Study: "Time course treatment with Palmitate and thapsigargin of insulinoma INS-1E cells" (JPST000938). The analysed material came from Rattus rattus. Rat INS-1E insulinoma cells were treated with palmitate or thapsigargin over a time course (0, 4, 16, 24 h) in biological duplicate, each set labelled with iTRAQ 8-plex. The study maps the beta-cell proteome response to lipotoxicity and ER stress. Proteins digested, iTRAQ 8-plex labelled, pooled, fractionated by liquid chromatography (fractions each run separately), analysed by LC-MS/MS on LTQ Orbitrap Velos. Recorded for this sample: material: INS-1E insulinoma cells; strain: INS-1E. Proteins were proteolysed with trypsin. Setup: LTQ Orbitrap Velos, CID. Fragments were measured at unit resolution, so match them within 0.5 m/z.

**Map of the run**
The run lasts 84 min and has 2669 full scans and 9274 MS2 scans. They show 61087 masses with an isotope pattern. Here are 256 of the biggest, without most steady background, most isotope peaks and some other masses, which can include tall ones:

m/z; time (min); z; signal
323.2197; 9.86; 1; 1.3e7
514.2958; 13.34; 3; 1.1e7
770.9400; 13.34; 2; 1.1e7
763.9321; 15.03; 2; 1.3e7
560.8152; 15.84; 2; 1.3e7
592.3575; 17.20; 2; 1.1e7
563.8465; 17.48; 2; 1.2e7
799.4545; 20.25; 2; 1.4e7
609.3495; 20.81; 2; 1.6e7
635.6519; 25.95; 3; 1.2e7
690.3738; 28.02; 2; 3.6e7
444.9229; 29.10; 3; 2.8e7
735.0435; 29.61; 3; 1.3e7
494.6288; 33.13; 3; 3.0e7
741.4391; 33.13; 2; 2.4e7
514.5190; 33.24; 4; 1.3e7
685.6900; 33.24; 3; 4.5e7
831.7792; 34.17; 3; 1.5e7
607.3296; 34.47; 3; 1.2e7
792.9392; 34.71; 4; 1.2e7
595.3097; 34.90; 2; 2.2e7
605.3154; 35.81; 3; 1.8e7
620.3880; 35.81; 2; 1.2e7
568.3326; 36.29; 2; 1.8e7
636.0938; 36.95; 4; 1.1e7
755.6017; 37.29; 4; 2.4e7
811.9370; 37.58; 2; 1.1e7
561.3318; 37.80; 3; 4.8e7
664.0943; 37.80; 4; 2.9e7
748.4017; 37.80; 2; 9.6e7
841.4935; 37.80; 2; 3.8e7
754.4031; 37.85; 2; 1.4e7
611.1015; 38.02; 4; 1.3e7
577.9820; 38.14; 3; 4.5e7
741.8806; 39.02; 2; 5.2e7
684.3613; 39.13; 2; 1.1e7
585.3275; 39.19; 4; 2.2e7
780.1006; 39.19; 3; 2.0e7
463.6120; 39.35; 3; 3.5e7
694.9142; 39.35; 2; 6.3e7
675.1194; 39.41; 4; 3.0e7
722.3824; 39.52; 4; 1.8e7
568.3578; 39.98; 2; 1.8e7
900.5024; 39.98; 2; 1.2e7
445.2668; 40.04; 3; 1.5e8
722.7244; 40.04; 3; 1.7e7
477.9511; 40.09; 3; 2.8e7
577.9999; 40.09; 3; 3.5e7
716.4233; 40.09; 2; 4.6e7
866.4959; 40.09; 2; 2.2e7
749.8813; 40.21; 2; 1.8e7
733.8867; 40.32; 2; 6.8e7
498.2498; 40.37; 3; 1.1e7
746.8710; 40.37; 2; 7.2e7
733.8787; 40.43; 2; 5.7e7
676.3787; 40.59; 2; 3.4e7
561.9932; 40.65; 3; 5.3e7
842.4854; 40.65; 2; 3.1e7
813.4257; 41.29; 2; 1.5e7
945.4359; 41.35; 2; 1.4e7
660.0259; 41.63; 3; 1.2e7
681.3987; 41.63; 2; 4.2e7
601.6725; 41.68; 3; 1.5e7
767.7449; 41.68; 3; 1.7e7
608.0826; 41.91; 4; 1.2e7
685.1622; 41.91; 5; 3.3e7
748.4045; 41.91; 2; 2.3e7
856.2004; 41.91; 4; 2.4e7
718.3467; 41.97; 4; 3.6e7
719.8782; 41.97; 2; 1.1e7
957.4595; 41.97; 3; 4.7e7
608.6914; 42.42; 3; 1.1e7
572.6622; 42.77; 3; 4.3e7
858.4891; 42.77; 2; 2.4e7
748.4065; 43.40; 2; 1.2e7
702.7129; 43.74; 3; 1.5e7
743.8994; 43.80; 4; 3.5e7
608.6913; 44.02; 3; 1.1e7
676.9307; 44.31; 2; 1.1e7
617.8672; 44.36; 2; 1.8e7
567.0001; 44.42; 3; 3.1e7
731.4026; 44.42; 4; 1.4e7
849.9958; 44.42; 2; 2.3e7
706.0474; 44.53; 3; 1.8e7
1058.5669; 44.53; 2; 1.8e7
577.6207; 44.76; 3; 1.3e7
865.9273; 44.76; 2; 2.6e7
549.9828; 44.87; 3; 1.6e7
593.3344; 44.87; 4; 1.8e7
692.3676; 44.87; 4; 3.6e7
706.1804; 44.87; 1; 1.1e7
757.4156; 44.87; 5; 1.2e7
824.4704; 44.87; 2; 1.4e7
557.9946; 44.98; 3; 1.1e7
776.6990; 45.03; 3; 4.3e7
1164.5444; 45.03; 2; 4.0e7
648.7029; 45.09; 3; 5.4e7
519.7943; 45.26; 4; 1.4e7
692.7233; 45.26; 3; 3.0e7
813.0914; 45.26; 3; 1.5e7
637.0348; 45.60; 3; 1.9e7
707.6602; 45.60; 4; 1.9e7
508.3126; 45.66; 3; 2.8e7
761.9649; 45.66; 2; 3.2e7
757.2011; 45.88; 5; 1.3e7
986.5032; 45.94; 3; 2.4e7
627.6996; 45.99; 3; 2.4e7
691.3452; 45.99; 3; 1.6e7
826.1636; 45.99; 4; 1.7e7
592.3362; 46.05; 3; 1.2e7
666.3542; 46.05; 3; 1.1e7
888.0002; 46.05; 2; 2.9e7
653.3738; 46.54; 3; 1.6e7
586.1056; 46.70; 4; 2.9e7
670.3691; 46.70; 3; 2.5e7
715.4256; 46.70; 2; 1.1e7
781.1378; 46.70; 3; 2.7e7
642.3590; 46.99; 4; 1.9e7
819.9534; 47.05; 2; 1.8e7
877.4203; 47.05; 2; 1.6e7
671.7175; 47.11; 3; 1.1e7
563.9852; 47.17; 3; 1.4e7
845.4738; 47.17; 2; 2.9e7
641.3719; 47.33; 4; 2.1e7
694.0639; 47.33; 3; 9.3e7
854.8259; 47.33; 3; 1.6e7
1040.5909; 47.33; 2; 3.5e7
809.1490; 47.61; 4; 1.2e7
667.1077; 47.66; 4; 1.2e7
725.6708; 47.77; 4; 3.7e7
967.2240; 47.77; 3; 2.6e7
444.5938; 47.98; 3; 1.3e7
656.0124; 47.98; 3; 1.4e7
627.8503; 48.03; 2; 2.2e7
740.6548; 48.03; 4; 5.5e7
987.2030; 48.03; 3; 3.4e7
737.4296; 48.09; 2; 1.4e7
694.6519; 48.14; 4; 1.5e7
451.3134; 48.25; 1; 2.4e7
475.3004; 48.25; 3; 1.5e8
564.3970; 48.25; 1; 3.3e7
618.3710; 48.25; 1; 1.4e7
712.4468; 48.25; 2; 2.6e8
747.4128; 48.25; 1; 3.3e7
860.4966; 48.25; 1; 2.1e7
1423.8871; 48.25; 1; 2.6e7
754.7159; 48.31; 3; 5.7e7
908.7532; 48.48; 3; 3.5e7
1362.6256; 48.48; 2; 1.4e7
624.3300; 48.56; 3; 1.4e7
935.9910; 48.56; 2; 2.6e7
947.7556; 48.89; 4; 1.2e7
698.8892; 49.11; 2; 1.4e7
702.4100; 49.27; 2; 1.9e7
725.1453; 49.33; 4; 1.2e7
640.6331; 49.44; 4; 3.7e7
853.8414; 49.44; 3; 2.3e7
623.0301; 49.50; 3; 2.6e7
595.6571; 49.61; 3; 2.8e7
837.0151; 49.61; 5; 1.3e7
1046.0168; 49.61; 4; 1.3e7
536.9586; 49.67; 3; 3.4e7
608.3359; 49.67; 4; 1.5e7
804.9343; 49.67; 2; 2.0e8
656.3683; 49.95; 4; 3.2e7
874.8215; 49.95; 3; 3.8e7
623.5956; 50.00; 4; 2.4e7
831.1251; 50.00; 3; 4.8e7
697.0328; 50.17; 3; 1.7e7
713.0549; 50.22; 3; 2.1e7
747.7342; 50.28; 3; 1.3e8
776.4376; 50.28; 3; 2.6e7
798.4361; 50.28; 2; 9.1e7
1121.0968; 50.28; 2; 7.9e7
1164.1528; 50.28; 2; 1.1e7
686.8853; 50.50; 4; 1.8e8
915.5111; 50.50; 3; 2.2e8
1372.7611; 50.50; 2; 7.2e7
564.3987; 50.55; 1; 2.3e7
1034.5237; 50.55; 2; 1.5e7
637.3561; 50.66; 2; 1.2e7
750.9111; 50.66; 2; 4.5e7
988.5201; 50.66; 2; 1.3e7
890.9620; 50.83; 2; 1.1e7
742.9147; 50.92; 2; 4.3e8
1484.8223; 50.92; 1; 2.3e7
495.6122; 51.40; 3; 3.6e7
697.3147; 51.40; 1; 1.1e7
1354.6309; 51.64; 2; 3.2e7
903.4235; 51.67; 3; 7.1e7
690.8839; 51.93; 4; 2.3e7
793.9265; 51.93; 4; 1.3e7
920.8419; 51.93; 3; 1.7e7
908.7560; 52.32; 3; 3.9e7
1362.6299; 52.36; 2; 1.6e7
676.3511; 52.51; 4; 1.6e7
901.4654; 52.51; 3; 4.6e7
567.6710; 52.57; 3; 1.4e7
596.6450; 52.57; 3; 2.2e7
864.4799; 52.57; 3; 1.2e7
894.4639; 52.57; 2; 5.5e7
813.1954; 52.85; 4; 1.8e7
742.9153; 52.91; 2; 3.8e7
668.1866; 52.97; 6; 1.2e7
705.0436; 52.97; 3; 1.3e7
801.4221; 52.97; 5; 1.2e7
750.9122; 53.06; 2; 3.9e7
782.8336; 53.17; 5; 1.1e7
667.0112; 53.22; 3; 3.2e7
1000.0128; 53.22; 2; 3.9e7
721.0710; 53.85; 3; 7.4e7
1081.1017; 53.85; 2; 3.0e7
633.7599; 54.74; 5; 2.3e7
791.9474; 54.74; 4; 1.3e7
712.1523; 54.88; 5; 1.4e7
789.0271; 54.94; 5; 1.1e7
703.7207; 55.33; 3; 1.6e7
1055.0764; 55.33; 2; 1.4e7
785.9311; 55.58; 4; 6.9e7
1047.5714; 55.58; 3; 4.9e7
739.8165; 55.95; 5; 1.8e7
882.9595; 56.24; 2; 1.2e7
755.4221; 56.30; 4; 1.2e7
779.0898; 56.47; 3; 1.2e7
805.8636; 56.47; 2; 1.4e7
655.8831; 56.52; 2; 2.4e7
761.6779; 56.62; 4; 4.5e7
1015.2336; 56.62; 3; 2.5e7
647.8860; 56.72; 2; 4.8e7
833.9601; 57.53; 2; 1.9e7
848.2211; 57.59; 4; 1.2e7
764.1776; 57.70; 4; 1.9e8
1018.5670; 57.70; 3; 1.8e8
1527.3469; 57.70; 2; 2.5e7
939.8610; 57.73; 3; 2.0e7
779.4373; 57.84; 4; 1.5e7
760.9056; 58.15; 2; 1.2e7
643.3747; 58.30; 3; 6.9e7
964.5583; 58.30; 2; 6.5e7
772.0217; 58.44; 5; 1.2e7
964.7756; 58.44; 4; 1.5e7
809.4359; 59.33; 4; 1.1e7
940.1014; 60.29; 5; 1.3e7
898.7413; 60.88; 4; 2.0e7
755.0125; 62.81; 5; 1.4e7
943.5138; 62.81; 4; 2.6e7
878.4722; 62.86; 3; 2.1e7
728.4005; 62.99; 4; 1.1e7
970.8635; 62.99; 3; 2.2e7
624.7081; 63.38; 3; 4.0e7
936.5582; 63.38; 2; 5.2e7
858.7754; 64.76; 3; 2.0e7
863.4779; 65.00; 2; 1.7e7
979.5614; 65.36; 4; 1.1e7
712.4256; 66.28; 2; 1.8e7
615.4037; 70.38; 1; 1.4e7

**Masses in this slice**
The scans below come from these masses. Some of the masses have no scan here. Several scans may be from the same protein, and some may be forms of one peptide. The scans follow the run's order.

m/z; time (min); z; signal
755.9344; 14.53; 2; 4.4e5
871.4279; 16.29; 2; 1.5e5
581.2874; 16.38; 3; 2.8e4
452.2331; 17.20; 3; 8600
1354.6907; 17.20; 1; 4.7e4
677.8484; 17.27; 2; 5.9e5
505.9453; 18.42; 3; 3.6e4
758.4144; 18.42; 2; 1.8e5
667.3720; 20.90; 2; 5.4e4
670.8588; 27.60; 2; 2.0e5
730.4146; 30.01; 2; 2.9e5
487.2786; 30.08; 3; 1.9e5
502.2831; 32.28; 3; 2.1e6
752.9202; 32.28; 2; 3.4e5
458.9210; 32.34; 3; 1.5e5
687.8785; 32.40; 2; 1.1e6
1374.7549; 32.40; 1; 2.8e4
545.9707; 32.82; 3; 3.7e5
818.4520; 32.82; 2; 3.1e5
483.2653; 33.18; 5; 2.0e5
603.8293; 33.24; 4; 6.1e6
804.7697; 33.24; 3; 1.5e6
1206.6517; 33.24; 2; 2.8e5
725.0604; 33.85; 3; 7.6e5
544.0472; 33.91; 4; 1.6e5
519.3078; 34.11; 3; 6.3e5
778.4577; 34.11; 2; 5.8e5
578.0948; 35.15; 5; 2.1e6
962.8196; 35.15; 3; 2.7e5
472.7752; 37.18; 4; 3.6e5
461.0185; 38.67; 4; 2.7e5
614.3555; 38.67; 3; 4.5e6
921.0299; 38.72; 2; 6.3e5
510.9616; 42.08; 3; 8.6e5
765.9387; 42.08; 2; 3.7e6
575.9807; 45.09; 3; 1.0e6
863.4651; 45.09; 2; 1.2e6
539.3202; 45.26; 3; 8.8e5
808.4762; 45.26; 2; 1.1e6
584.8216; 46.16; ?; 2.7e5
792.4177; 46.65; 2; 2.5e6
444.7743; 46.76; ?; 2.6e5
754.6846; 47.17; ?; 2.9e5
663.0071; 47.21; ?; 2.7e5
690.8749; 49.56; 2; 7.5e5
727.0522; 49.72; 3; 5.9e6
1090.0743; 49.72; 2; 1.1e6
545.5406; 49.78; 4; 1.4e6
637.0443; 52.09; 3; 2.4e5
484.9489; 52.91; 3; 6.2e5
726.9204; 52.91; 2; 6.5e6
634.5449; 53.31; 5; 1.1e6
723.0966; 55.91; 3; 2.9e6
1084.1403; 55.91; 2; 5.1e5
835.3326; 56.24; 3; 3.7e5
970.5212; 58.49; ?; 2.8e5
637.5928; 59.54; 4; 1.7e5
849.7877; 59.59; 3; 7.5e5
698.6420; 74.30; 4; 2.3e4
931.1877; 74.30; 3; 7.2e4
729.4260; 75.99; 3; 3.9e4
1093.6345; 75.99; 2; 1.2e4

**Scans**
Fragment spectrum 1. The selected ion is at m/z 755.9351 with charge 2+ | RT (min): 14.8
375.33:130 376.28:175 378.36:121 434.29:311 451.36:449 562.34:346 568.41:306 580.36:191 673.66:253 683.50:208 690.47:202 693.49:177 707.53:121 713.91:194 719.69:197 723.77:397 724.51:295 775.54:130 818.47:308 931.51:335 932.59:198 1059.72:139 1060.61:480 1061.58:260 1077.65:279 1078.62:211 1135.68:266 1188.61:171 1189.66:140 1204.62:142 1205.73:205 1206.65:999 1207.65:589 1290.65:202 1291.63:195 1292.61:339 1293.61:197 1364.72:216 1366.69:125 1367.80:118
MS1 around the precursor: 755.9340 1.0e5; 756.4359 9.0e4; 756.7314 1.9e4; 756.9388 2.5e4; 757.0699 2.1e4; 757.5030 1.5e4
Rank 1: [iTRAQ8plex]-EQQQIEK[iTRAQ8plex]
Chance of being right: 0.99
Fragment assignments:
434.29 b1
451.36 y1
562.34 b2
580.36 y2
690.47 b3
693.49 y3
818.47 b4
931.51 b5
1059.72 y6-H2O
1060.61 b6
1061.58 b6 13C
1077.65 y6
1078.62 y6 13C

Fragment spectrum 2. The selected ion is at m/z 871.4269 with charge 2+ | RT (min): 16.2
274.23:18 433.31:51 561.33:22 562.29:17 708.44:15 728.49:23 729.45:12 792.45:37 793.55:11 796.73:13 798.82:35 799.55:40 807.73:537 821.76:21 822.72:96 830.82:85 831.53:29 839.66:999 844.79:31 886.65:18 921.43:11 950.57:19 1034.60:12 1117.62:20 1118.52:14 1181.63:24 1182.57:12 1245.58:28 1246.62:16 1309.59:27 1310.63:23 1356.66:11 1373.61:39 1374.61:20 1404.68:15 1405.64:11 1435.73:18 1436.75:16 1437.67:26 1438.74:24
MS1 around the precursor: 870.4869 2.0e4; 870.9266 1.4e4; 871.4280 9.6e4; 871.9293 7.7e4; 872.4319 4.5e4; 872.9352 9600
Rank 1: [iTRAQ8plex]-QQM[Oxidation]LENQM[Oxidation]EVR
Chance of being right: 0.90
Fragment assignments:
274.23 y2
433.31 b1
561.33 b2
708.44 b3
792.45 y6
950.57 b5
1181.63 y9
1182.57 y9 13C
1309.59 y10
1310.63 y10 13C

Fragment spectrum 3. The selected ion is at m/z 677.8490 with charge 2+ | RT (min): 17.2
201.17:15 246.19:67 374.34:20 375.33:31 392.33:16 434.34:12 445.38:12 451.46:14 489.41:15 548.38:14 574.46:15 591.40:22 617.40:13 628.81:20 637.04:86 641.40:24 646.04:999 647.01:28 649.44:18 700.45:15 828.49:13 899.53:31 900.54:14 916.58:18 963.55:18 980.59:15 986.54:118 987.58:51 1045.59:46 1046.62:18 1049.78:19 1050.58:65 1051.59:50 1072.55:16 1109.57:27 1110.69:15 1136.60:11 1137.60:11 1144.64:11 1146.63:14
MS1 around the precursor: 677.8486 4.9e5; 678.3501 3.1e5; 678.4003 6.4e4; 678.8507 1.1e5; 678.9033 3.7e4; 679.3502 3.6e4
Rank 1: [iTRAQ8plex]-SAQM[Oxidation]LEEAR
Chance of being right: 0.90
Fragment assignments:
246.19 y2
375.33 y3
591.40 b3
980.59 b6
1109.57 b7
1110.69 b7 13C

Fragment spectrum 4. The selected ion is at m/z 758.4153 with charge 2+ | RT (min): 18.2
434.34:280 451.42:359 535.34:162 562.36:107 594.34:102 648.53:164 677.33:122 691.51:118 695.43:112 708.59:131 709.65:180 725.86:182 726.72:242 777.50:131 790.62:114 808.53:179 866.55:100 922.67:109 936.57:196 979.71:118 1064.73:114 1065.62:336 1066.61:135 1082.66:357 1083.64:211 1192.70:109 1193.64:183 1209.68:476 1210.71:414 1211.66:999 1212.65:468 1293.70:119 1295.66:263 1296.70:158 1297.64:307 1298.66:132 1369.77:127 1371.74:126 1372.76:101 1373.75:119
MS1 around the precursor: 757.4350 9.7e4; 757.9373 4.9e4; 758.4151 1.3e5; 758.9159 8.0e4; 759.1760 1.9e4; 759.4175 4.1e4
Rank 1: [iTRAQ8plex]-EC[Carbamidomethyl]TIQEK[iTRAQ8plex]
Chance of being right: 0.99
Fragment assignments:
434.34 b1
451.42 y1
562.36 y2-H2O
594.34 b2
677.33 b3-H2O
691.51 y3-NH3
695.43 b3
708.59 y3
808.53 b4
922.67 y5
936.57 b5
1064.73 y6-H2O
1065.62 b6
1066.61 b6 13C
1082.66 y6
1083.64 y6 13C

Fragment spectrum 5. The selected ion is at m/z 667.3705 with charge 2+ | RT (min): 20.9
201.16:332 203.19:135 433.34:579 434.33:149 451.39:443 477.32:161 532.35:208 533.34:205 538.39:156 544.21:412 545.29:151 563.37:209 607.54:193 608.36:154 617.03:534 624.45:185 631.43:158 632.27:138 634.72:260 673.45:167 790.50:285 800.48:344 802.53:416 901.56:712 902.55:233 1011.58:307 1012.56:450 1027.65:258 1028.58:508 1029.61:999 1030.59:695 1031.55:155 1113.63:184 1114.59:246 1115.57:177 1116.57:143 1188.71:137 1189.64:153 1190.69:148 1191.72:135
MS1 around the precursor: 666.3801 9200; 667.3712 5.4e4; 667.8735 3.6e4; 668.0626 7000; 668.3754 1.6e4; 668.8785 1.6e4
Rank 1: [iTRAQ8plex]-QVEELQQR
Chance of being right: 0.98
Fragment assignments:
433.34 b1
434.33 b1 13C
451.39 y7++
532.35 b2
544.21 y4
545.29 y4 13C
673.45 y5
790.50 b4
802.53 y6
901.56 y7
902.55 y7 13C

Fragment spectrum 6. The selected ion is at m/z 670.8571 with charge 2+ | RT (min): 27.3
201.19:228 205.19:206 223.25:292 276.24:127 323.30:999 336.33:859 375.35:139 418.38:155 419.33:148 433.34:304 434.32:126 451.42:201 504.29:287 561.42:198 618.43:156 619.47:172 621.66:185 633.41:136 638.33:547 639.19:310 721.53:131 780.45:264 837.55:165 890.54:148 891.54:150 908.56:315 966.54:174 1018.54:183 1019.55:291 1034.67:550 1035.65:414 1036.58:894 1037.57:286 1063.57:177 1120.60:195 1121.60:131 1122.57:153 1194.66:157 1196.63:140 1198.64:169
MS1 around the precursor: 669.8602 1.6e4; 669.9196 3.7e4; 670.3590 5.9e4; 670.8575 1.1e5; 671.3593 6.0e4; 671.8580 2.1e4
Rank 1: [iTRAQ8plex]-QQFEETVR
Chance of being right: 0.99
Fragment assignments:
375.35 y3
433.34 b1
504.29 y4
561.42 b2
633.41 y5
780.45 y6
837.55 b4
890.54 y7-H2O
891.54 y7-NH3
908.56 y7
966.54 b5

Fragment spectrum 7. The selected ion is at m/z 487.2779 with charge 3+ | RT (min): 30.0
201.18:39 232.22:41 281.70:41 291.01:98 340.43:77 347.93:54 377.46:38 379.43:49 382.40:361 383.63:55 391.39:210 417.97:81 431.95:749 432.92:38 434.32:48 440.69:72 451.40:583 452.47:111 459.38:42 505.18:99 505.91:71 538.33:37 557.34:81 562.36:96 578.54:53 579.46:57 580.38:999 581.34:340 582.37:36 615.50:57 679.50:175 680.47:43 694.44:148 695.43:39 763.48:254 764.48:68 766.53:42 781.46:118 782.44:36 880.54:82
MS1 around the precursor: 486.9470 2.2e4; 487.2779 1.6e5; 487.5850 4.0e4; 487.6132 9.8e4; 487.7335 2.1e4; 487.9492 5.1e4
Rank 1: [iTRAQ8plex]-EM[Oxidation]LSVEK[iTRAQ8plex]
Chance of being right: 0.99
Fragment assignments:
291.01 y2++
340.43 y3++
382.40 b4-H2O++
391.39 b4++
431.95 b5-H2O++
451.40 y1
452.47 y1 13C
505.18 b6++ or y6-H2O++
562.36 y2-H2O
580.38 y2
679.50 y3
680.47 y3 13C
694.44 b3
695.43 b3 13C
763.48 b4-H2O
764.48 b4-H2O 13C
766.53 y4
781.46 b4
782.44 b4 13C
880.54 b5

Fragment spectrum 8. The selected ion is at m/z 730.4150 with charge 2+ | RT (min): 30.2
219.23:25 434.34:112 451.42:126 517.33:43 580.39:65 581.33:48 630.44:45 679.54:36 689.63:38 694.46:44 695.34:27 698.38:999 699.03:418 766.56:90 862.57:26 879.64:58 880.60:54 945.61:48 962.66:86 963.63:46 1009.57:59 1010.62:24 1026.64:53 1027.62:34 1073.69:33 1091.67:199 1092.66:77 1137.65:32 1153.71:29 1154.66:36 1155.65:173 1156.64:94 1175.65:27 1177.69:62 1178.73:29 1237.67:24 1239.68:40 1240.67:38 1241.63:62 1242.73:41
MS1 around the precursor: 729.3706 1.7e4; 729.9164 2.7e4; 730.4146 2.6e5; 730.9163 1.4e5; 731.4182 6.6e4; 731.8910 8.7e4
The same neutral mass as scan 7, in a different charge state and at about the same time. The peaks in common include that scan's b3, b5, y1, y2, y3 and y4.
Rank 1: [iTRAQ8plex]-EM[Oxidation]LSVEK[iTRAQ8plex]
Chance of being right: 0.99
Fragment assignments:
434.34 b1
451.42 y1
580.39 y2
581.33 b2
679.54 y3
694.46 b3
766.56 y4
879.64 y5
880.60 b5
1009.57 b6
1010.62 b6 13C
1026.64 y6
1027.62 y6 13C

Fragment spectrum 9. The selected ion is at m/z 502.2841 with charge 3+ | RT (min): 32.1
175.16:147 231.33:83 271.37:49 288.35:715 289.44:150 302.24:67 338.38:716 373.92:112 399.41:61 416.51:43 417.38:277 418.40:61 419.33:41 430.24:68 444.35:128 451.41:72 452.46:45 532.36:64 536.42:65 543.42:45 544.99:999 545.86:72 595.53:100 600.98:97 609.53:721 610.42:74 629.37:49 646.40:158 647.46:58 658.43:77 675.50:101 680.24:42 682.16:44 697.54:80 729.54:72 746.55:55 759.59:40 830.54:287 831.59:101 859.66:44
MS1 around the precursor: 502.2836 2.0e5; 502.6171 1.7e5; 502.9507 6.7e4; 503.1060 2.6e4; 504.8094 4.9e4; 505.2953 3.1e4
Rank 1: [iTRAQ8plex]-RVDALNDEIR
Chance of being right: 0.99
Fragment assignments:
175.16 y1
231.33 b1++
288.35 y2
338.38 b3++
373.92 b4++
399.41 y3-H2O
417.38 y3
418.40 y3 13C
532.36 y4
543.42 b2-NH3
544.99 b7++
609.53 b8++
629.37 y5-NH3
646.40 y5
658.43 b3-NH3
675.50 b3
729.54 b4-NH3
746.55 b4
759.59 y6
830.54 y7
831.59 y7 13C
859.66 b5

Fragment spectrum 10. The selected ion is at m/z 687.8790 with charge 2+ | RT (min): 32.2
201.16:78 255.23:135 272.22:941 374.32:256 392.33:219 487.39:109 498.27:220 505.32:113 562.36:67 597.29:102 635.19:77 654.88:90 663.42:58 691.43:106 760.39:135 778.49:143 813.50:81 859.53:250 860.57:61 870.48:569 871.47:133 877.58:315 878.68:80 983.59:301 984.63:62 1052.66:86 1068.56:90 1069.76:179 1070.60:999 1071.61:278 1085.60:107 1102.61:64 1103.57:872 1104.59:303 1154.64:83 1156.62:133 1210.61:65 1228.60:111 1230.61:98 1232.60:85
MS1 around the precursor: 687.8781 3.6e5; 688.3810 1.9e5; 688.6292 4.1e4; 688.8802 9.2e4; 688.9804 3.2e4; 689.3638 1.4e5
Rank 1: [iTRAQ8plex]-SIGESVPEPR
Chance of being right: 0.99
Fragment assignments:
255.23 y2-NH3
272.22 y2
392.33 b1
487.39 b2-H2O
498.27 y4
505.32 b2
562.36 b3
597.29 y5
663.42 a4
691.43 b4
760.39 b5-H2O
778.49 b5
813.50 y7
859.53 b6-H2O
860.57 b6-H2O 13C
870.48 y8
871.47 y8 13C
877.58 b6
878.68 b6 13C
983.59 y9
984.63 y9 13C
1085.60 b8-H2O
1103.57 b8
1104.59 b8 13C

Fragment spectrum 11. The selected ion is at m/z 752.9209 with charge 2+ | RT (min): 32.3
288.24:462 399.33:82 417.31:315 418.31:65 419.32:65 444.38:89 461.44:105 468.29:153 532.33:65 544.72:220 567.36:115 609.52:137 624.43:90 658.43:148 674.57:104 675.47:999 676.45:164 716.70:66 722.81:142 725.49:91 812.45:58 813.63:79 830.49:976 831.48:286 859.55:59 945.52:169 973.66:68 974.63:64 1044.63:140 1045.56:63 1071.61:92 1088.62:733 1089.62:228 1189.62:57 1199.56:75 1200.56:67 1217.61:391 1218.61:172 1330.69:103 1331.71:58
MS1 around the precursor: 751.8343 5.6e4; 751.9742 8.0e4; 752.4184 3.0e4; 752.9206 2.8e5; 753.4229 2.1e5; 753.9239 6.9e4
The same neutral mass as scan 9, at another charge and at about the same time. Recurring here: scan 9's b3, b5, b8++, y2, y3, y4 and y7.
Rank 1: [iTRAQ8plex]-RVDALNDEIR
Chance of being right: 0.99
Fragment assignments:
288.24 y2
399.33 y3-H2O
417.31 y3
418.31 y3 13C
461.44 b1
532.33 y4
609.52 b8++
658.43 b3-NH3
675.47 b3
676.45 b3 13C
812.45 y7-H2O
830.49 y7
831.48 y7 13C
859.55 b5
945.52 y8
973.66 b6
1044.63 y9
1045.56 y9 13C
1071.61 b7-NH3
1088.62 b7
1089.62 b7 13C
1189.62 a8
1199.56 b8-H2O
1200.56 b8-H2O 13C
1217.61 b8
1218.61 b8 13C
1330.69 b9
1331.71 b9 13C

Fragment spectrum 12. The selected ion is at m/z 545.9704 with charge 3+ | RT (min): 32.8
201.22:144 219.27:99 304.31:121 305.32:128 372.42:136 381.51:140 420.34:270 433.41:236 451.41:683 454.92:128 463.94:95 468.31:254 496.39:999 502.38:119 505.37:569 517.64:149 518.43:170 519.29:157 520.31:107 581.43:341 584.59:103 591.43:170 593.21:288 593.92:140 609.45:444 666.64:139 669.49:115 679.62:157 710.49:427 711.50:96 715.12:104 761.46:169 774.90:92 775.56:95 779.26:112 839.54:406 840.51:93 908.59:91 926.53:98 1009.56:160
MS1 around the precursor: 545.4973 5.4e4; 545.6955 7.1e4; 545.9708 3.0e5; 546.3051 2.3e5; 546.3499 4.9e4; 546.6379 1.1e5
Rank 1: [iTRAQ8plex]-YIEESTASK[iTRAQ8plex]
Chance of being right: 0.99
Fragment assignments:
305.32 y3++
420.34 b4++
433.41 y1-H2O
451.41 y1
454.92 b5-H2O++ or y6-H2O++
463.94 y6++ or b5++
468.31 b1
505.37 b6-H2O++
581.43 b2
584.59 b8-H2O++ or y8++
591.43 y3-H2O
609.45 y3
710.49 y4 or b3
839.54 b4
840.51 b4 13C
908.59 y6-H2O or b5-H2O
926.53 y6 or b5
1009.56 b6-H2O

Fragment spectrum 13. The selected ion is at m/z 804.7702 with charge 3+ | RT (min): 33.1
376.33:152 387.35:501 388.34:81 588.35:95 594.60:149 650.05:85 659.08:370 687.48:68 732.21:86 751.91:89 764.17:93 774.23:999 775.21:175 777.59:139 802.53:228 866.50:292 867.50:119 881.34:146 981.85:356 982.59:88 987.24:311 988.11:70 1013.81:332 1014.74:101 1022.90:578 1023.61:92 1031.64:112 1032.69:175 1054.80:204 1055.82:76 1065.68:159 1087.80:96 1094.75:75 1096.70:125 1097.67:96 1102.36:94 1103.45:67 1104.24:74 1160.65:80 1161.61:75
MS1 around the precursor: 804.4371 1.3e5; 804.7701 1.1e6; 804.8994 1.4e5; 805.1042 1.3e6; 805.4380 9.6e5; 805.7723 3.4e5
Rank 1: [iTRAQ8plex]-AM[Oxidation]EVDTEERPK[iTRAQ8plex]DLVR
Chance of being right: 0.99
Fragment assignments:
376.33 b1
387.35 y3
388.34 y3 13C
594.60 y7++
650.05 y8-H2O++
659.08 y8++
774.23 y10++
866.50 b5
867.50 b5 13C
881.34 y12++
1013.81 b12++
1031.64 y6
1096.70 b7
1097.67 b7 13C

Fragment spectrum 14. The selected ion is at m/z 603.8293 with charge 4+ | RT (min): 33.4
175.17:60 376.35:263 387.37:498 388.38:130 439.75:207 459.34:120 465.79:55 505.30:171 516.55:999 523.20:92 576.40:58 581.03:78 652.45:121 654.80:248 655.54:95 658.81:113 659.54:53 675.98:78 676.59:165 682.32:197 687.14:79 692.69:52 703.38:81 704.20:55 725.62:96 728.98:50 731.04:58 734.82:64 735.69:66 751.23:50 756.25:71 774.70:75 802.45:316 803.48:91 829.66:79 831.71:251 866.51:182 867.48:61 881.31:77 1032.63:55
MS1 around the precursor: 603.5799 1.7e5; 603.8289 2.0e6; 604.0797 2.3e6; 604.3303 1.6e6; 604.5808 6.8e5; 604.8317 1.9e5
The same neutral mass as scan 13, in a different charge state and at about the same time. Shared peaks include scan 13's b1, b5, y3, y8++ and y12++.
Rank 1: [iTRAQ8plex]-AM[Oxidation]EVDTEERPK[iTRAQ8plex]DLVR
Chance of being right: 0.99
Fragment assignments:
175.17 y1
376.35 b1
387.37 y3
388.38 y3 13C
439.75 y8+++
505.30 b2-H2O
516.55 y10+++ or y6++
652.45 b3
658.81 y8++
682.32 b9-H2O++
731.04 b10-H2O++
831.71 y11++
866.51 b5
867.48 b5 13C
881.31 y12++

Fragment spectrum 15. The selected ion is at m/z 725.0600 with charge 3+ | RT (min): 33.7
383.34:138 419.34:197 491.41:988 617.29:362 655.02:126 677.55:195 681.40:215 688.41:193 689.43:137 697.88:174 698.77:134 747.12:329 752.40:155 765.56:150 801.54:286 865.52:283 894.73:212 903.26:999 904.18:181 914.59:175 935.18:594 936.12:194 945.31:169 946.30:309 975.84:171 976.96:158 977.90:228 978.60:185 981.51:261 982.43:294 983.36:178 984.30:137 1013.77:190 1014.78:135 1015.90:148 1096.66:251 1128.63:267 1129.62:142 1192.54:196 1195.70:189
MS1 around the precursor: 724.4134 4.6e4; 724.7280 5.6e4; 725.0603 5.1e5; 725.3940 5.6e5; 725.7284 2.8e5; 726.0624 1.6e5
Rank 1: [iTRAQ8plex]-NM[Oxidation]DAIIVDSEK[iTRAQ8plex]TGR
Chance of being right: 0.99
Fragment assignments:
383.34 y4++
419.34 b1
491.41 y6++
655.02 y9++
681.40 b3
747.12 y11++
752.40 b4
765.56 y4
865.52 b5
894.73 y5
978.60 b6
981.51 y6
1096.66 y7
1192.54 b8
1195.70 y8

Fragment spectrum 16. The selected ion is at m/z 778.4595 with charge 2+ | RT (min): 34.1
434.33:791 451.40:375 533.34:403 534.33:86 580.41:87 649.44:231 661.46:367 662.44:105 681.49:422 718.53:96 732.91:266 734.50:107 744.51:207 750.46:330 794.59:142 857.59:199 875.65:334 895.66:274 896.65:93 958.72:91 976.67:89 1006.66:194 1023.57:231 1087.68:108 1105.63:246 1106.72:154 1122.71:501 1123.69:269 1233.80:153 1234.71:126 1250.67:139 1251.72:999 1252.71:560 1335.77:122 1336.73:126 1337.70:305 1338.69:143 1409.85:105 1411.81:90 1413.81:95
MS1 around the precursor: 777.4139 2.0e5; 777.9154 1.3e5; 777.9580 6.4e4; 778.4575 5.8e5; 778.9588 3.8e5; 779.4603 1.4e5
Rank 1: [iTRAQ8plex]-EVQTITEK[iTRAQ8plex]
Chance of being right: 0.99
Fragment assignments:
434.33 b1
451.40 y1
533.34 b2
534.33 b2 13C
580.41 y2
661.46 b3
662.44 b3 13C
681.49 y3
734.50 a4
744.51 b4-H2O
794.59 y4
857.59 b5-H2O
875.65 b5
895.66 y5
896.65 y5 13C
958.72 b6-H2O
976.67 b6
1006.66 y6-NH3
1023.57 y6
1087.68 b7-H2O
1105.63 b7
1106.72 b7 13C
1122.71 y7
1123.69 y7 13C

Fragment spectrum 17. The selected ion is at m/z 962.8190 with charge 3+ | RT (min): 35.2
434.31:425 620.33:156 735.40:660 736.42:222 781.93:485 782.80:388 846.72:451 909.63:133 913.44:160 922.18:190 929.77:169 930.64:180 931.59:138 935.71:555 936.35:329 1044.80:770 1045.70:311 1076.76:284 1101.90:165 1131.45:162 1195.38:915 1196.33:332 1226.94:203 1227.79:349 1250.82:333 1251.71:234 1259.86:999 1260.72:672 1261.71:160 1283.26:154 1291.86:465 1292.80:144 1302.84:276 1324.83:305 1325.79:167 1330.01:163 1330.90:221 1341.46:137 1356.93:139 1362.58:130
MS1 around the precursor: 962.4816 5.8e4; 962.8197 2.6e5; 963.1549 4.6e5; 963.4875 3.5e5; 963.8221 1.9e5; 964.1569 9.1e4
Rank 1: [iTRAQ8plex]-EGEDM[Oxidation]IAEEHFGSEK[iTRAQ8plex]IRER
Chance of being right: 0.90
Fragment assignments:
434.31 b1
620.33 b3
735.40 b4
736.42 b4 13C
781.93 y10++
846.72 y11++
1076.76 y15++
1195.38 b8
1196.33 b8 13C
1226.94 y18++
1283.26 b17-H2O++
1324.83 b9
1325.79 b9 13C
1356.93 b18++

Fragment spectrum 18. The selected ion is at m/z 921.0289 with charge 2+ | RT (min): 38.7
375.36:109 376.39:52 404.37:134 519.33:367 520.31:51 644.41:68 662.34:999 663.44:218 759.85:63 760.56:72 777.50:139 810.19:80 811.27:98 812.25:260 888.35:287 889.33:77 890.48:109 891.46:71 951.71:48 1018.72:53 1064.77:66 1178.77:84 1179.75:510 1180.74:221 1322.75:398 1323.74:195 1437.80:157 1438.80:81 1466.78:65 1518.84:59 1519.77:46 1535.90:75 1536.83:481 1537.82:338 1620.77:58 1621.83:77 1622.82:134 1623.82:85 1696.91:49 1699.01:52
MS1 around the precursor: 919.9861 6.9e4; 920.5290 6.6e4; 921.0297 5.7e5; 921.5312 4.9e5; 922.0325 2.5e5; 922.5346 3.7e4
Rank 1: [iTRAQ8plex]-VDK[iTRAQ8plex]LDASESLR
Chance of being right: 0.99
Fragment assignments:
375.36 y3
404.37 b1
519.33 b2
520.31 b2 13C
644.41 y6-H2O
662.34 y6
663.44 y6 13C
777.50 y7 or b9++
890.48 y8
891.46 y8 13C
951.71 b3
1064.77 b4
1179.75 b5
1180.74 b5 13C
1322.75 y9
1323.74 y9 13C
1437.80 y10
1438.80 y10 13C
1466.78 b8
1535.90 b9-H2O
1536.83 b9-NH3
1537.82 b9-NH3 13C

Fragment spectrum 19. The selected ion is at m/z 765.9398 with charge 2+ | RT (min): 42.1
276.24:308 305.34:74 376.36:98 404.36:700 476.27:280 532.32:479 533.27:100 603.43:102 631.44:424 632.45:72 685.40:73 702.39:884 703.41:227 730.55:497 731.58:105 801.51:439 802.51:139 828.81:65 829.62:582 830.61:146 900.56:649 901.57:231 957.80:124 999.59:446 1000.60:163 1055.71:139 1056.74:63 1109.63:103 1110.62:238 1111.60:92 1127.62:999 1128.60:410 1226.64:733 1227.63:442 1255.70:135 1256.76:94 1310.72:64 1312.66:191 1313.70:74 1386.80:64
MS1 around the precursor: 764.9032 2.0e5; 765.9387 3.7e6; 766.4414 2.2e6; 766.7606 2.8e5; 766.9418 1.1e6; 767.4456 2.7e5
Rank 1: [iTRAQ8plex]-VQVVVPEAETR
Chance of being right: 0.99
Fragment assignments:
276.24 y2
376.36 a1
404.36 b1
476.27 y4
532.32 b2
533.27 b2 13C
603.43 a3
631.44 b3
632.45 b3 13C
685.40 y6-NH3
702.39 y6
703.41 y6 13C
730.55 b4
731.58 b4 13C
801.51 y7
802.51 y7 13C
829.62 b5
830.61 b5 13C
900.56 y8
901.57 y8 13C
999.59 y9
1000.60 y9 13C
1055.71 b7
1056.74 b7 13C
1109.63 y10-H2O or b8-NH3
1110.62 y10-NH3
1111.60 y10-NH3 13C
1127.62 y10
1128.60 y10 13C
1255.70 b9
1256.76 b9 13C

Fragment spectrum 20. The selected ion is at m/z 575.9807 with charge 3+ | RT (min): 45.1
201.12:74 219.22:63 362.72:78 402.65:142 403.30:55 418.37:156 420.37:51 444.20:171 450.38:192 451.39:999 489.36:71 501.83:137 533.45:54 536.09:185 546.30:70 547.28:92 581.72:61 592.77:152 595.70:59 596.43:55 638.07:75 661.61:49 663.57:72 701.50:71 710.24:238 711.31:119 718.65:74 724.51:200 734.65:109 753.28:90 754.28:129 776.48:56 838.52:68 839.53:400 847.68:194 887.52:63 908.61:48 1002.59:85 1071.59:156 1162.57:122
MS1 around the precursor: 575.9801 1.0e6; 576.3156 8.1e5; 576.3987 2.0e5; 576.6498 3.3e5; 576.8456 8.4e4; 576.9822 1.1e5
Rank 1: [iTRAQ8plex]-ELYEYC[Carbamidomethyl]IK[iTRAQ8plex]
Chance of being right: 0.99
Fragment assignments:
362.72 y3++
420.37 b4++
444.20 y4++
451.39 y1
501.83 b5++
547.28 b2
638.07 y7-H2O++
724.51 y3
839.53 b4
887.52 y4
1002.59 b5
1162.57 b6

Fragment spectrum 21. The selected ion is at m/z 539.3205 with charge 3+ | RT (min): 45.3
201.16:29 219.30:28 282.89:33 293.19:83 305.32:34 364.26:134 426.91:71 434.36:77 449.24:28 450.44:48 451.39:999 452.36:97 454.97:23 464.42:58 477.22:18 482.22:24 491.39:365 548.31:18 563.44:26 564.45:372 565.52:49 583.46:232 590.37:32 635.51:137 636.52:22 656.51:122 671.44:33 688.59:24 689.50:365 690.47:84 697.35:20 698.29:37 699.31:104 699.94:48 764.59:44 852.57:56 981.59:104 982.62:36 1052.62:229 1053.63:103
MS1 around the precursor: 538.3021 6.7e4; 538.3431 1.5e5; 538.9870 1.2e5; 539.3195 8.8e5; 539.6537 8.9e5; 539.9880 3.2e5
Rank 1: [iTRAQ8plex]-EVGVYEALK[iTRAQ8plex]
Chance of being right: 0.99
Fragment assignments:
282.89 y2++
426.91 b5++
434.36 b1
451.39 y1
452.36 y1 13C
464.42 y5++
491.39 b6++
564.45 y2
565.52 y2 13C
590.37 b3
635.51 y3
636.52 y3 13C
671.44 b4-H2O
689.50 b4
690.47 b4 13C
764.59 y4
852.57 b5
981.59 b6
982.62 b6 13C
1052.62 b7
1053.63 b7 13C

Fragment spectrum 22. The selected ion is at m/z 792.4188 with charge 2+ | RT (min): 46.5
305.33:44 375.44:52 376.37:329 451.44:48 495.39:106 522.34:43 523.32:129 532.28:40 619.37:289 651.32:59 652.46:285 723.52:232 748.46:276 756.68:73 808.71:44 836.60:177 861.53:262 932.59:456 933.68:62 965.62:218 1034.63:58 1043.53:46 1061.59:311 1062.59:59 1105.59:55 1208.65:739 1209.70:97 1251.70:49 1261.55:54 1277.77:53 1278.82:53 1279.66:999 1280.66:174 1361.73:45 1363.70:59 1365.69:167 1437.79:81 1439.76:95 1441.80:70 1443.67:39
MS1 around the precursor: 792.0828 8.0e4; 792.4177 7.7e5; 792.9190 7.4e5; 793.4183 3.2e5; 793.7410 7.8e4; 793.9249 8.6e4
Rank 1: [iTRAQ8plex]-AFEAIESAQSAR
Chance of being right: 0.99
Fragment assignments:
376.37 b1
495.39 a2
522.34 y10-H2O++
523.32 b2
532.28 y5
619.37 y6
652.46 b3
723.52 b4
748.46 y7
808.71 a5
836.60 b5
861.53 y8
932.59 y9
933.68 y9 13C
965.62 b6
1034.63 b7-H2O
1043.53 y10-H2O
1061.59 y10
1062.59 y10 13C
1105.59 b8-H2O
1208.65 y11
1209.70 y11 13C
1251.70 b9

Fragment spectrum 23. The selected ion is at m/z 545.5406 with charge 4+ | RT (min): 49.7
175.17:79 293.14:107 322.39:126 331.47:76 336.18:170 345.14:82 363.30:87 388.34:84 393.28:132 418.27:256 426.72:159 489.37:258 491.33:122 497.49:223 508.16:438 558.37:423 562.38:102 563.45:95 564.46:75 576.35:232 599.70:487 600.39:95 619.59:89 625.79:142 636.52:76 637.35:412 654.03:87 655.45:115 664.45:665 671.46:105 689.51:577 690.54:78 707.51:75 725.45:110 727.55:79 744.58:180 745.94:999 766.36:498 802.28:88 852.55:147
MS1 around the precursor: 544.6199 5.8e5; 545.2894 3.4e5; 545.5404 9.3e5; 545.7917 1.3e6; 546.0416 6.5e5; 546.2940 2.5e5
Rank 1: [iTRAQ8plex]-LASIYEK[iTRAQ8plex]EEDW[Dioxidation]R
Chance of being right: 0.90
Fragment assignments:
175.17 y1
393.28 y2
418.27 b1
489.37 b2
491.33 b6++
508.16 y3
558.37 b3-H2O
576.35 b3
599.70 y6++
637.35 y4
655.45 y7-H2O++
664.45 y7++
671.46 b4-H2O
689.51 b4
690.54 b4 13C
707.51 b7++
745.94 y8++
766.36 y5
802.28 y9++
852.55 b5

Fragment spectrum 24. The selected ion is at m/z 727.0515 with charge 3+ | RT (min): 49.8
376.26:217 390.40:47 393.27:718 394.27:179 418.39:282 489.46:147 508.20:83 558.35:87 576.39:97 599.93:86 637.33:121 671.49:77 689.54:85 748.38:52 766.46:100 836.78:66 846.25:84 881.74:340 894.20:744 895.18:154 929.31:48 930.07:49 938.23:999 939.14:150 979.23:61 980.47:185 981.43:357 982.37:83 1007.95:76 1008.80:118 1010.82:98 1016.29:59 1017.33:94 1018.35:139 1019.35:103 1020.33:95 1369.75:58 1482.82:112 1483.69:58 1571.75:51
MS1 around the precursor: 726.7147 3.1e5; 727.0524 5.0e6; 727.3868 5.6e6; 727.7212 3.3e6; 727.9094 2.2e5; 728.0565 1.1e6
Same neutral mass as scan 23, in a different charge state and at about the same time. Shared peaks include that scan's b2, b3, b4, y2, y3, y4, y5 and y6++.
Rank 1: [iTRAQ8plex]-LASIYEK[iTRAQ8plex]EEDW[Dioxidation]R
Chance of being right: 0.90
Fragment assignments:
376.26 y2-NH3
390.40 a1
393.27 y2
394.27 y2 13C
418.39 b1
489.46 b2
508.20 y3
558.35 b3-H2O or y10-H2O+++
576.39 b3
599.93 y6++
637.33 y4
671.49 b4-H2O
689.54 b4
748.38 y5-H2O
766.46 y5
836.78 b9++
846.25 y10++
881.74 y11++
894.20 b10++
981.43 b6
982.37 b6 13C

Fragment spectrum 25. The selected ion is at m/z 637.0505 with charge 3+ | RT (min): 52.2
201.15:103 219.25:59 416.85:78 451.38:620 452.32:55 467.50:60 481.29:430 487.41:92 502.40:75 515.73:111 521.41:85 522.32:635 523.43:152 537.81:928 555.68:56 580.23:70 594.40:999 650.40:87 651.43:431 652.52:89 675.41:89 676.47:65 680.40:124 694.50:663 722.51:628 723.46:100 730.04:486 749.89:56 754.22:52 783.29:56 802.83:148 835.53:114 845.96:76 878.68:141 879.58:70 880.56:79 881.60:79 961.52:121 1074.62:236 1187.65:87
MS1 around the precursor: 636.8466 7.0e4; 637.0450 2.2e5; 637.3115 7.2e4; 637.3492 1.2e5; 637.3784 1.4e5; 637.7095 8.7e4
Rank 1: [iTRAQ8plex]-REIEELLAEAK[iTRAQ8plex]
Chance of being right: 0.90
Fragment assignments:
416.85 b4++
451.38 y1
452.32 y1 13C
481.29 b5++
522.32 y2
523.43 y2 13C
537.81 b6++
594.40 b7++
651.43 y3
652.52 y3 13C
675.41 a3
694.50 b9++
722.51 y4
723.46 y4 13C
730.04 b10++
835.53 y5
961.52 b5
1074.62 b6
1187.65 b7

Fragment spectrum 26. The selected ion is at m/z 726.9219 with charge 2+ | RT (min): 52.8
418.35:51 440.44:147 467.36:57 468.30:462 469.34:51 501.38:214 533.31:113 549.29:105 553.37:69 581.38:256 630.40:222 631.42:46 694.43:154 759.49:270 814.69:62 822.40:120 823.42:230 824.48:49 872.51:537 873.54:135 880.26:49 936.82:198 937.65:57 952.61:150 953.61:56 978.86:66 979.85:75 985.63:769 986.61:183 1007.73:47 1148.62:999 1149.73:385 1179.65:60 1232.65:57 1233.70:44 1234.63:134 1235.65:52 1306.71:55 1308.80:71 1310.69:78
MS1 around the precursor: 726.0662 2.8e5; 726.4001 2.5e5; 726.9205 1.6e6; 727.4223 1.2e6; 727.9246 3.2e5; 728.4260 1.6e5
Rank 1: [iTRAQ8plex]-YIIEELNVR
Chance of being right: 0.99
Fragment assignments:
440.44 a1
468.30 b1
469.34 b1 13C
501.38 y4
553.37 a2
581.38 b2
630.40 y5
631.42 y5 13C
694.43 b3
759.49 y6
823.42 b4
824.48 b4 13C
872.51 y7
873.54 y7 13C
952.61 b5
953.61 b5 13C
985.63 y8
986.61 y8 13C
1179.65 b7

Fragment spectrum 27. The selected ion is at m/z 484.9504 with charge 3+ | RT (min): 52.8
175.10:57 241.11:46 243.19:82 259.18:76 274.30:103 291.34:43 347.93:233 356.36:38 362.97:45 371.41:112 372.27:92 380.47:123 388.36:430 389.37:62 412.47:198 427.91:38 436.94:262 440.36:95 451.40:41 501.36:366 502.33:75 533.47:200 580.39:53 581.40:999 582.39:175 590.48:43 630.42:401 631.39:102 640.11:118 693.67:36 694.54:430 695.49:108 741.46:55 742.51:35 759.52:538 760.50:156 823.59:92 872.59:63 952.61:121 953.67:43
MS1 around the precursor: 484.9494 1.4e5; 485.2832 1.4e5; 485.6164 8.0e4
Same neutral mass as scan 26, in a different charge state and at about the same time. The peaks in common include scan 26's b2, b3, b4, b5, y4, y5, y6 and y7.
Rank 1: [iTRAQ8plex]-YIIEELNVR
Chance of being right: 0.99
Fragment assignments:
175.10 y1
274.30 y2
347.93 b3++
371.41 y6-H2O++ or y3-NH3
380.47 y6++
388.36 y3
389.37 y3 13C
412.47 b4++
427.91 y7-H2O++
436.94 y7++
440.36 a1
501.36 y4
502.33 y4 13C
533.47 b6++
581.40 b2
582.39 b2 13C
590.48 b7++
630.42 y5
631.39 y5 13C
640.11 b8++
694.54 b3
695.49 b3 13C
741.46 y6-H2O
759.52 y6
760.50 y6 13C
823.59 b4
872.59 y7
952.61 b5
953.67 b5 13C

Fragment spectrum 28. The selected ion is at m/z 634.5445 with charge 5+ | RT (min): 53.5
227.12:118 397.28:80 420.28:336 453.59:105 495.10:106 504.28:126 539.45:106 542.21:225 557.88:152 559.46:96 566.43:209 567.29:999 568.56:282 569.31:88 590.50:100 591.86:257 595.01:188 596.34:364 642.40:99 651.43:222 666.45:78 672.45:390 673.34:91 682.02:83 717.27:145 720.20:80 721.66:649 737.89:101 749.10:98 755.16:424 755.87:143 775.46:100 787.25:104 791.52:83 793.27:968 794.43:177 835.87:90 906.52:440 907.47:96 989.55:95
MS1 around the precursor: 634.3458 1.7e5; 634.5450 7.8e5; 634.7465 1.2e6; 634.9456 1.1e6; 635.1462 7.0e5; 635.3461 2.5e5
Rank 1: [iTRAQ8plex]-DFPELTM[Oxidation]EVDGK[iTRAQ8plex]VESIM[Oxidation]K[iTRAQ8plex]R
Chance of being right: 0.99
Fragment assignments:
420.28 b1
539.45 a2
567.29 b2
591.86 y7++
596.34 y10+++
666.45 y12-H2O+++
672.45 y12+++
721.66 y13+++
755.16 y14+++
775.46 b4-H2O
793.27 b4
794.43 b4 13C
906.52 b5
907.47 b5 13C
989.55 b6-H2O

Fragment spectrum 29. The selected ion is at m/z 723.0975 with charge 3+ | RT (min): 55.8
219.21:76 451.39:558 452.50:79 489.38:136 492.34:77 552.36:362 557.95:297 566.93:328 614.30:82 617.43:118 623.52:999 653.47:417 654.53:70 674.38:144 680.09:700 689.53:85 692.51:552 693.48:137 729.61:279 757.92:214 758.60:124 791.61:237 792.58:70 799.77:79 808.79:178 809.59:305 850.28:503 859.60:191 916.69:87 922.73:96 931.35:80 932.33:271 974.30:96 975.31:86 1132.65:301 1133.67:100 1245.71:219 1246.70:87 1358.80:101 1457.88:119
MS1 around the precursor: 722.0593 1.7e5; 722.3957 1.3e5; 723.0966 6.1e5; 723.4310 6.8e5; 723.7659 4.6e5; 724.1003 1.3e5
Rank 1: [iTRAQ8plex]-AIAEGLGSELLVGTTK[iTRAQ8plex]
Chance of being right: 0.99
Fragment assignments:
451.39 y1
452.50 y1 13C
489.38 b2
552.36 y2
557.95 b9-H2O++
566.93 b9++
614.30 b10-H2O++
617.43 y9-H2O++
623.52 b10++
653.47 y3
654.53 y3 13C
680.09 b11++
689.53 b4
692.51 y4-H2O
729.61 b12++
757.92 b13++
791.61 y5-H2O
799.77 b14-H2O++
808.79 b14++
809.59 y5
850.28 b15-H2O++
859.60 b6
916.69 b7
922.73 y6
1132.65 b9
1133.67 b9 13C
1245.71 b10
1246.70 b10 13C
1358.80 b11
1457.88 b12

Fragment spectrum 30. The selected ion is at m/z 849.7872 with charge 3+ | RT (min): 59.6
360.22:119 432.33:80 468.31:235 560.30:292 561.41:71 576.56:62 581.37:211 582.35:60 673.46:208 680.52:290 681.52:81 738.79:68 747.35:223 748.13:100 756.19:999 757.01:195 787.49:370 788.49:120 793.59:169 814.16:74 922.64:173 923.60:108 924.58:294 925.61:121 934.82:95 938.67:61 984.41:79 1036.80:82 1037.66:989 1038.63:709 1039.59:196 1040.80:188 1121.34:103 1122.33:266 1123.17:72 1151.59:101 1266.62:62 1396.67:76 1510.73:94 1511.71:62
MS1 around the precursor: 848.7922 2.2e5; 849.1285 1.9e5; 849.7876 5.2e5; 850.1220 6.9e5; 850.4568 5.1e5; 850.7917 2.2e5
Rank 1: [iTRAQ8plex]-YIVIEDPFDLNHNLGAGLSR
Chance of being right: 0.99
Fragment assignments:
432.33 y4
468.31 b1
560.30 y6
561.41 y6 13C
576.56 y11++
581.37 b2
582.35 b2 13C
673.46 y7
680.52 b3
681.52 b3 13C
756.19 y14++
787.49 y8
788.49 y8 13C
793.59 b4
922.64 b5
923.60 b5 13C
924.58 y9
925.61 y9 13C
934.82 y17++
984.41 y18++
1037.66 b6
1151.59 y11
1266.62 y12
1510.73 y14
1511.71 y14 13C

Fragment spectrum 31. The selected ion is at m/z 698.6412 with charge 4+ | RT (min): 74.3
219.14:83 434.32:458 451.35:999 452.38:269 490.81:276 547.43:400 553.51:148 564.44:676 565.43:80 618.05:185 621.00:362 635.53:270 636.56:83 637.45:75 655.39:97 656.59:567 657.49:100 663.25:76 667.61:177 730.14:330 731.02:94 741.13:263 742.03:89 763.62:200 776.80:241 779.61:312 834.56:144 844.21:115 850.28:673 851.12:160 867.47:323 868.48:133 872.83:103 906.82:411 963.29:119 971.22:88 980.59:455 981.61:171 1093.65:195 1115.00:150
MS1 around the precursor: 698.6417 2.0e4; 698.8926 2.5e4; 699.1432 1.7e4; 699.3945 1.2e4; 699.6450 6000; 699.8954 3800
Rank 1: [iTRAQ8plex]-M[Oxidation]TENALLFAFVEGTLAQAIK[iTRAQ8plex]
Chance of being right: 0.99
Fragment assignments:
434.32 y1-NH3 or b5++
451.35 y1
490.81 b6++
547.43 y2-NH3 or b7++
553.51 y8++ or b2
564.44 y2
565.43 y2 13C
618.05 y9++
621.00 b8++
635.53 y3
636.56 y3 13C
656.59 b9++
667.61 y10++
730.14 b10++
741.13 y11++
763.62 y4
776.80 y12++
779.61 b11++
834.56 y5
844.21 b12++
850.28 y13++
867.47 b5
868.48 b5 13C
872.83 b13++
906.82 y14++
963.29 y15++
980.59 b6
981.61 b6 13C
1093.65 b7
1115.00 b18++

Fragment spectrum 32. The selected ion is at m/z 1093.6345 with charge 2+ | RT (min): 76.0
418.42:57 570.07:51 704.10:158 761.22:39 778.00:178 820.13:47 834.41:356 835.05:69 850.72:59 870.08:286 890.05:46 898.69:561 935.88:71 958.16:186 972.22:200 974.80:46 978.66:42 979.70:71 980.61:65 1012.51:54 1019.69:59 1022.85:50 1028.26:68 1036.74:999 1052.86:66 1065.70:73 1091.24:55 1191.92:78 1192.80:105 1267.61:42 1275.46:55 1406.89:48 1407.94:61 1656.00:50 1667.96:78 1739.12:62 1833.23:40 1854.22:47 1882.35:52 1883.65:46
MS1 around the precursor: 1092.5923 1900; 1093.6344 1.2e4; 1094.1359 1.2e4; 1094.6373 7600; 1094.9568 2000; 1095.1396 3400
Rank 1: [iTRAQ8plex]-LK[iTRAQ8plex]EIVTNFLAGFEP
Chance of being right: 0.90
Fragment assignments:
418.42 b1
704.10 b7++
834.41 b9++
850.72 b2
978.66 y9-NH3
979.70 b3
1191.92 b5
1406.89 b7

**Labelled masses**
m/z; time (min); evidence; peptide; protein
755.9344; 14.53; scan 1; [iTRAQ8plex]-EQQQIEK[iTRAQ8plex]; Smc1a
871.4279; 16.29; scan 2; [iTRAQ8plex]-QQM[Oxidation]LENQM[Oxidation]EVR; Sptbn1
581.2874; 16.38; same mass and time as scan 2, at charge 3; [iTRAQ8plex]-QQM[Oxidation]LENQM[Oxidation]EVR; Sptbn1
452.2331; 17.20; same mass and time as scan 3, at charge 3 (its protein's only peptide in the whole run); [iTRAQ8plex]-SAQM[Oxidation]LEEAR; Erc1 (rests on one peptide)
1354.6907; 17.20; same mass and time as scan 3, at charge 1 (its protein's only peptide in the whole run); [iTRAQ8plex]-SAQM[Oxidation]LEEAR; Erc1 (rests on one peptide)
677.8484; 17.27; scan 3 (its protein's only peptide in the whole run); [iTRAQ8plex]-SAQM[Oxidation]LEEAR; Erc1 (rests on one peptide)
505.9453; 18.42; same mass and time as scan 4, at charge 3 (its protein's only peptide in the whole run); [iTRAQ8plex]-EC[Carbamidomethyl]TIQEK[iTRAQ8plex]; Phf5a (rests on one peptide)
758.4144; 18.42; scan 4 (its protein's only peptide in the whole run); [iTRAQ8plex]-EC[Carbamidomethyl]TIQEK[iTRAQ8plex]; Phf5a (rests on one peptide)
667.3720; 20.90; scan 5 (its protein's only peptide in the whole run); [iTRAQ8plex]-QVEELQQR; Pym1 (rests on one peptide)
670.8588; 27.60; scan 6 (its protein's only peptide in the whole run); [iTRAQ8plex]-QQFEETVR; Golga7 (rests on one peptide)
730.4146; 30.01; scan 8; [iTRAQ8plex]-EM[Oxidation]LSVEK[iTRAQ8plex]; Smc1a
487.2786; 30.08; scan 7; [iTRAQ8plex]-EM[Oxidation]LSVEK[iTRAQ8plex]; Smc1a
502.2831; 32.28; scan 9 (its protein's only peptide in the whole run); [iTRAQ8plex]-RVDALNDEIR; Smc3 (rests on one peptide)
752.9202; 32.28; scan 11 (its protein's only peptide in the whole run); [iTRAQ8plex]-RVDALNDEIR; Smc3 (rests on one peptide)
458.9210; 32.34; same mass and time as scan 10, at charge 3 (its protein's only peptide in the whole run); [iTRAQ8plex]-SIGESVPEPR; Gmppb (rests on one peptide)
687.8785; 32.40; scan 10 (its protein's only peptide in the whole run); [iTRAQ8plex]-SIGESVPEPR; Gmppb (rests on one peptide)
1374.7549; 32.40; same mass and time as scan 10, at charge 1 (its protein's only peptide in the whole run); [iTRAQ8plex]-SIGESVPEPR; Gmppb (rests on one peptide)
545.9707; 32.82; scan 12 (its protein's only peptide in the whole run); [iTRAQ8plex]-YIEESTASK[iTRAQ8plex]; Letm1 (rests on one peptide)
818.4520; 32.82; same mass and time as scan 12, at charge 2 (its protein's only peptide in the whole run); [iTRAQ8plex]-YIEESTASK[iTRAQ8plex]; Letm1 (rests on one peptide)
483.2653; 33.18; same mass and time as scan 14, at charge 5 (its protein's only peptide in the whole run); [iTRAQ8plex]-AM[Oxidation]EVDTEERPK[iTRAQ8plex]DLVR; Nop16 (rests on one peptide)
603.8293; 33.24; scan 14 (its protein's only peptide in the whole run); [iTRAQ8plex]-AM[Oxidation]EVDTEERPK[iTRAQ8plex]DLVR; Nop16 (rests on one peptide)
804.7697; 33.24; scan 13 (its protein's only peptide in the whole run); [iTRAQ8plex]-AM[Oxidation]EVDTEERPK[iTRAQ8plex]DLVR; Nop16 (rests on one peptide)
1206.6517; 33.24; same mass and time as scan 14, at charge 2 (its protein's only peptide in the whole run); [iTRAQ8plex]-AM[Oxidation]EVDTEERPK[iTRAQ8plex]DLVR; Nop16 (rests on one peptide)
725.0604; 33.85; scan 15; [iTRAQ8plex]-NM[Oxidation]DAIIVDSEK[iTRAQ8plex]TGR; Smc1a
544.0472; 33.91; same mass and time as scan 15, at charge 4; [iTRAQ8plex]-NM[Oxidation]DAIIVDSEK[iTRAQ8plex]TGR; Smc1a
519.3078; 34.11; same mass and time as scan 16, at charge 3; [iTRAQ8plex]-EVQTITEK[iTRAQ8plex]; Vps13c
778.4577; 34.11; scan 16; [iTRAQ8plex]-EVQTITEK[iTRAQ8plex]; Vps13c
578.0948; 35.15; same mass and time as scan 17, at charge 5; [iTRAQ8plex]-EGEDM[Oxidation]IAEEHFGSEK[iTRAQ8plex]IRER; Sptbn1
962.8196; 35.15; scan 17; [iTRAQ8plex]-EGEDM[Oxidation]IAEEHFGSEK[iTRAQ8plex]IRER; Sptbn1
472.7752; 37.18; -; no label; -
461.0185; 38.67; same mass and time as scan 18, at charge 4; [iTRAQ8plex]-VDK[iTRAQ8plex]LDASESLR; Cltc
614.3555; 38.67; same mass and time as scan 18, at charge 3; [iTRAQ8plex]-VDK[iTRAQ8plex]LDASESLR; Cltc
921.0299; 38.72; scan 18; [iTRAQ8plex]-VDK[iTRAQ8plex]LDASESLR; Cltc
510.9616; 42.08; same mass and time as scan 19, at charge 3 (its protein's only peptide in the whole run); [iTRAQ8plex]-VQVVVPEAETR; Nomo1 (rests on one peptide)
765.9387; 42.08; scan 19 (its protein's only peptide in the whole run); [iTRAQ8plex]-VQVVVPEAETR; Nomo1 (rests on one peptide)
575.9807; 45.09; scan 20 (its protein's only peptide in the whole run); [iTRAQ8plex]-ELYEYC[Carbamidomethyl]IK[iTRAQ8plex]; Bud31 (rests on one peptide)
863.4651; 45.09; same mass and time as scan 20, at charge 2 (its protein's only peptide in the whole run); [iTRAQ8plex]-ELYEYC[Carbamidomethyl]IK[iTRAQ8plex]; Bud31 (rests on one peptide)
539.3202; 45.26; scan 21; [iTRAQ8plex]-EVGVYEALK[iTRAQ8plex]; Mdh1
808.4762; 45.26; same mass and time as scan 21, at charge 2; [iTRAQ8plex]-EVGVYEALK[iTRAQ8plex]; Mdh1
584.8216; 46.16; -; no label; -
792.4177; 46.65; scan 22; [iTRAQ8plex]-AFEAIESAQSAR; Vps13c
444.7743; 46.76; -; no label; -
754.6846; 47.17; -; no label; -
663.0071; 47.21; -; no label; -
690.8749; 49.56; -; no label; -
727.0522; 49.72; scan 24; [iTRAQ8plex]-LASIYEK[iTRAQ8plex]EEDW[Dioxidation]R; Cops4
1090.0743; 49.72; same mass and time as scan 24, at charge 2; [iTRAQ8plex]-LASIYEK[iTRAQ8plex]EEDW[Dioxidation]R; Cops4
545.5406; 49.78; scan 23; [iTRAQ8plex]-LASIYEK[iTRAQ8plex]EEDW[Dioxidation]R; Cops4
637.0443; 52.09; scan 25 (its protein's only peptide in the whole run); [iTRAQ8plex]-REIEELLAEAK[iTRAQ8plex]; Kctd10 (rests on one peptide)
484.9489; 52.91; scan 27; [iTRAQ8plex]-YIIEELNVR; Iars1
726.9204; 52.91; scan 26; [iTRAQ8plex]-YIIEELNVR; Iars1
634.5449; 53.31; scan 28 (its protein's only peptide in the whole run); [iTRAQ8plex]-DFPELTM[Oxidation]EVDGK[iTRAQ8plex]VESIM[Oxidation]K[iTRAQ8plex]R; Atp6v1a (rests on one peptide)
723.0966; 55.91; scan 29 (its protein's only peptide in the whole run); [iTRAQ8plex]-AIAEGLGSELLVGTTK[iTRAQ8plex]; Eml3 (rests on one peptide)
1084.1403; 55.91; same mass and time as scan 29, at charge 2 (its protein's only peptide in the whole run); [iTRAQ8plex]-AIAEGLGSELLVGTTK[iTRAQ8plex]; Eml3 (rests on one peptide)
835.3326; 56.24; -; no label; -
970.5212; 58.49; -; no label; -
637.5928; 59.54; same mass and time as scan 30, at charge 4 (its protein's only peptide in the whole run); [iTRAQ8plex]-YIVIEDPFDLNHNLGAGLSR; Tut7 (rests on one peptide)
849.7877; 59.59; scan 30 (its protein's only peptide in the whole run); [iTRAQ8plex]-YIVIEDPFDLNHNLGAGLSR; Tut7 (rests on one peptide)
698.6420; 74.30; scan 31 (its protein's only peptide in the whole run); [iTRAQ8plex]-M[Oxidation]TENALLFAFVEGTLAQAIK[iTRAQ8plex]; Mdn1 (rests on one peptide)
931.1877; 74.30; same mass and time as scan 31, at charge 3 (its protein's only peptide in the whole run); [iTRAQ8plex]-M[Oxidation]TENALLFAFVEGTLAQAIK[iTRAQ8plex]; Mdn1 (rests on one peptide)
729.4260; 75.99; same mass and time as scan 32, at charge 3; [iTRAQ8plex]-LK[iTRAQ8plex]EIVTNFLAGFEP; Atp5f1a
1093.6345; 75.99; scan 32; [iTRAQ8plex]-LK[iTRAQ8plex]EIVTNFLAGFEP; Atp5f1a

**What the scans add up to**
- Scans 1, 7, 8 and 15: 3 peptides of Structural maintenance of chromosomes protein 1A (Smc1a, Q9Z1M9, Rattus norvegicus). These scans cover residues 276-282, 339-345 and 541-554 of its 1233 residues.
- Scans 2 and 17: 2 peptides of Spectrin beta chain (Sptbn1, A6JQC5, Rattus norvegicus). These scans cover residues 700-718 and 1422-1432 of its 2363 residues.
- Scans 16 and 22: 2 peptides of Vacuolar protein sorting 13 homolog C (Vps13c, A0A8I5ZMR7, Rattus norvegicus). These scans cover residues 1031-1038 and 3694-3705 of its 3718 residues.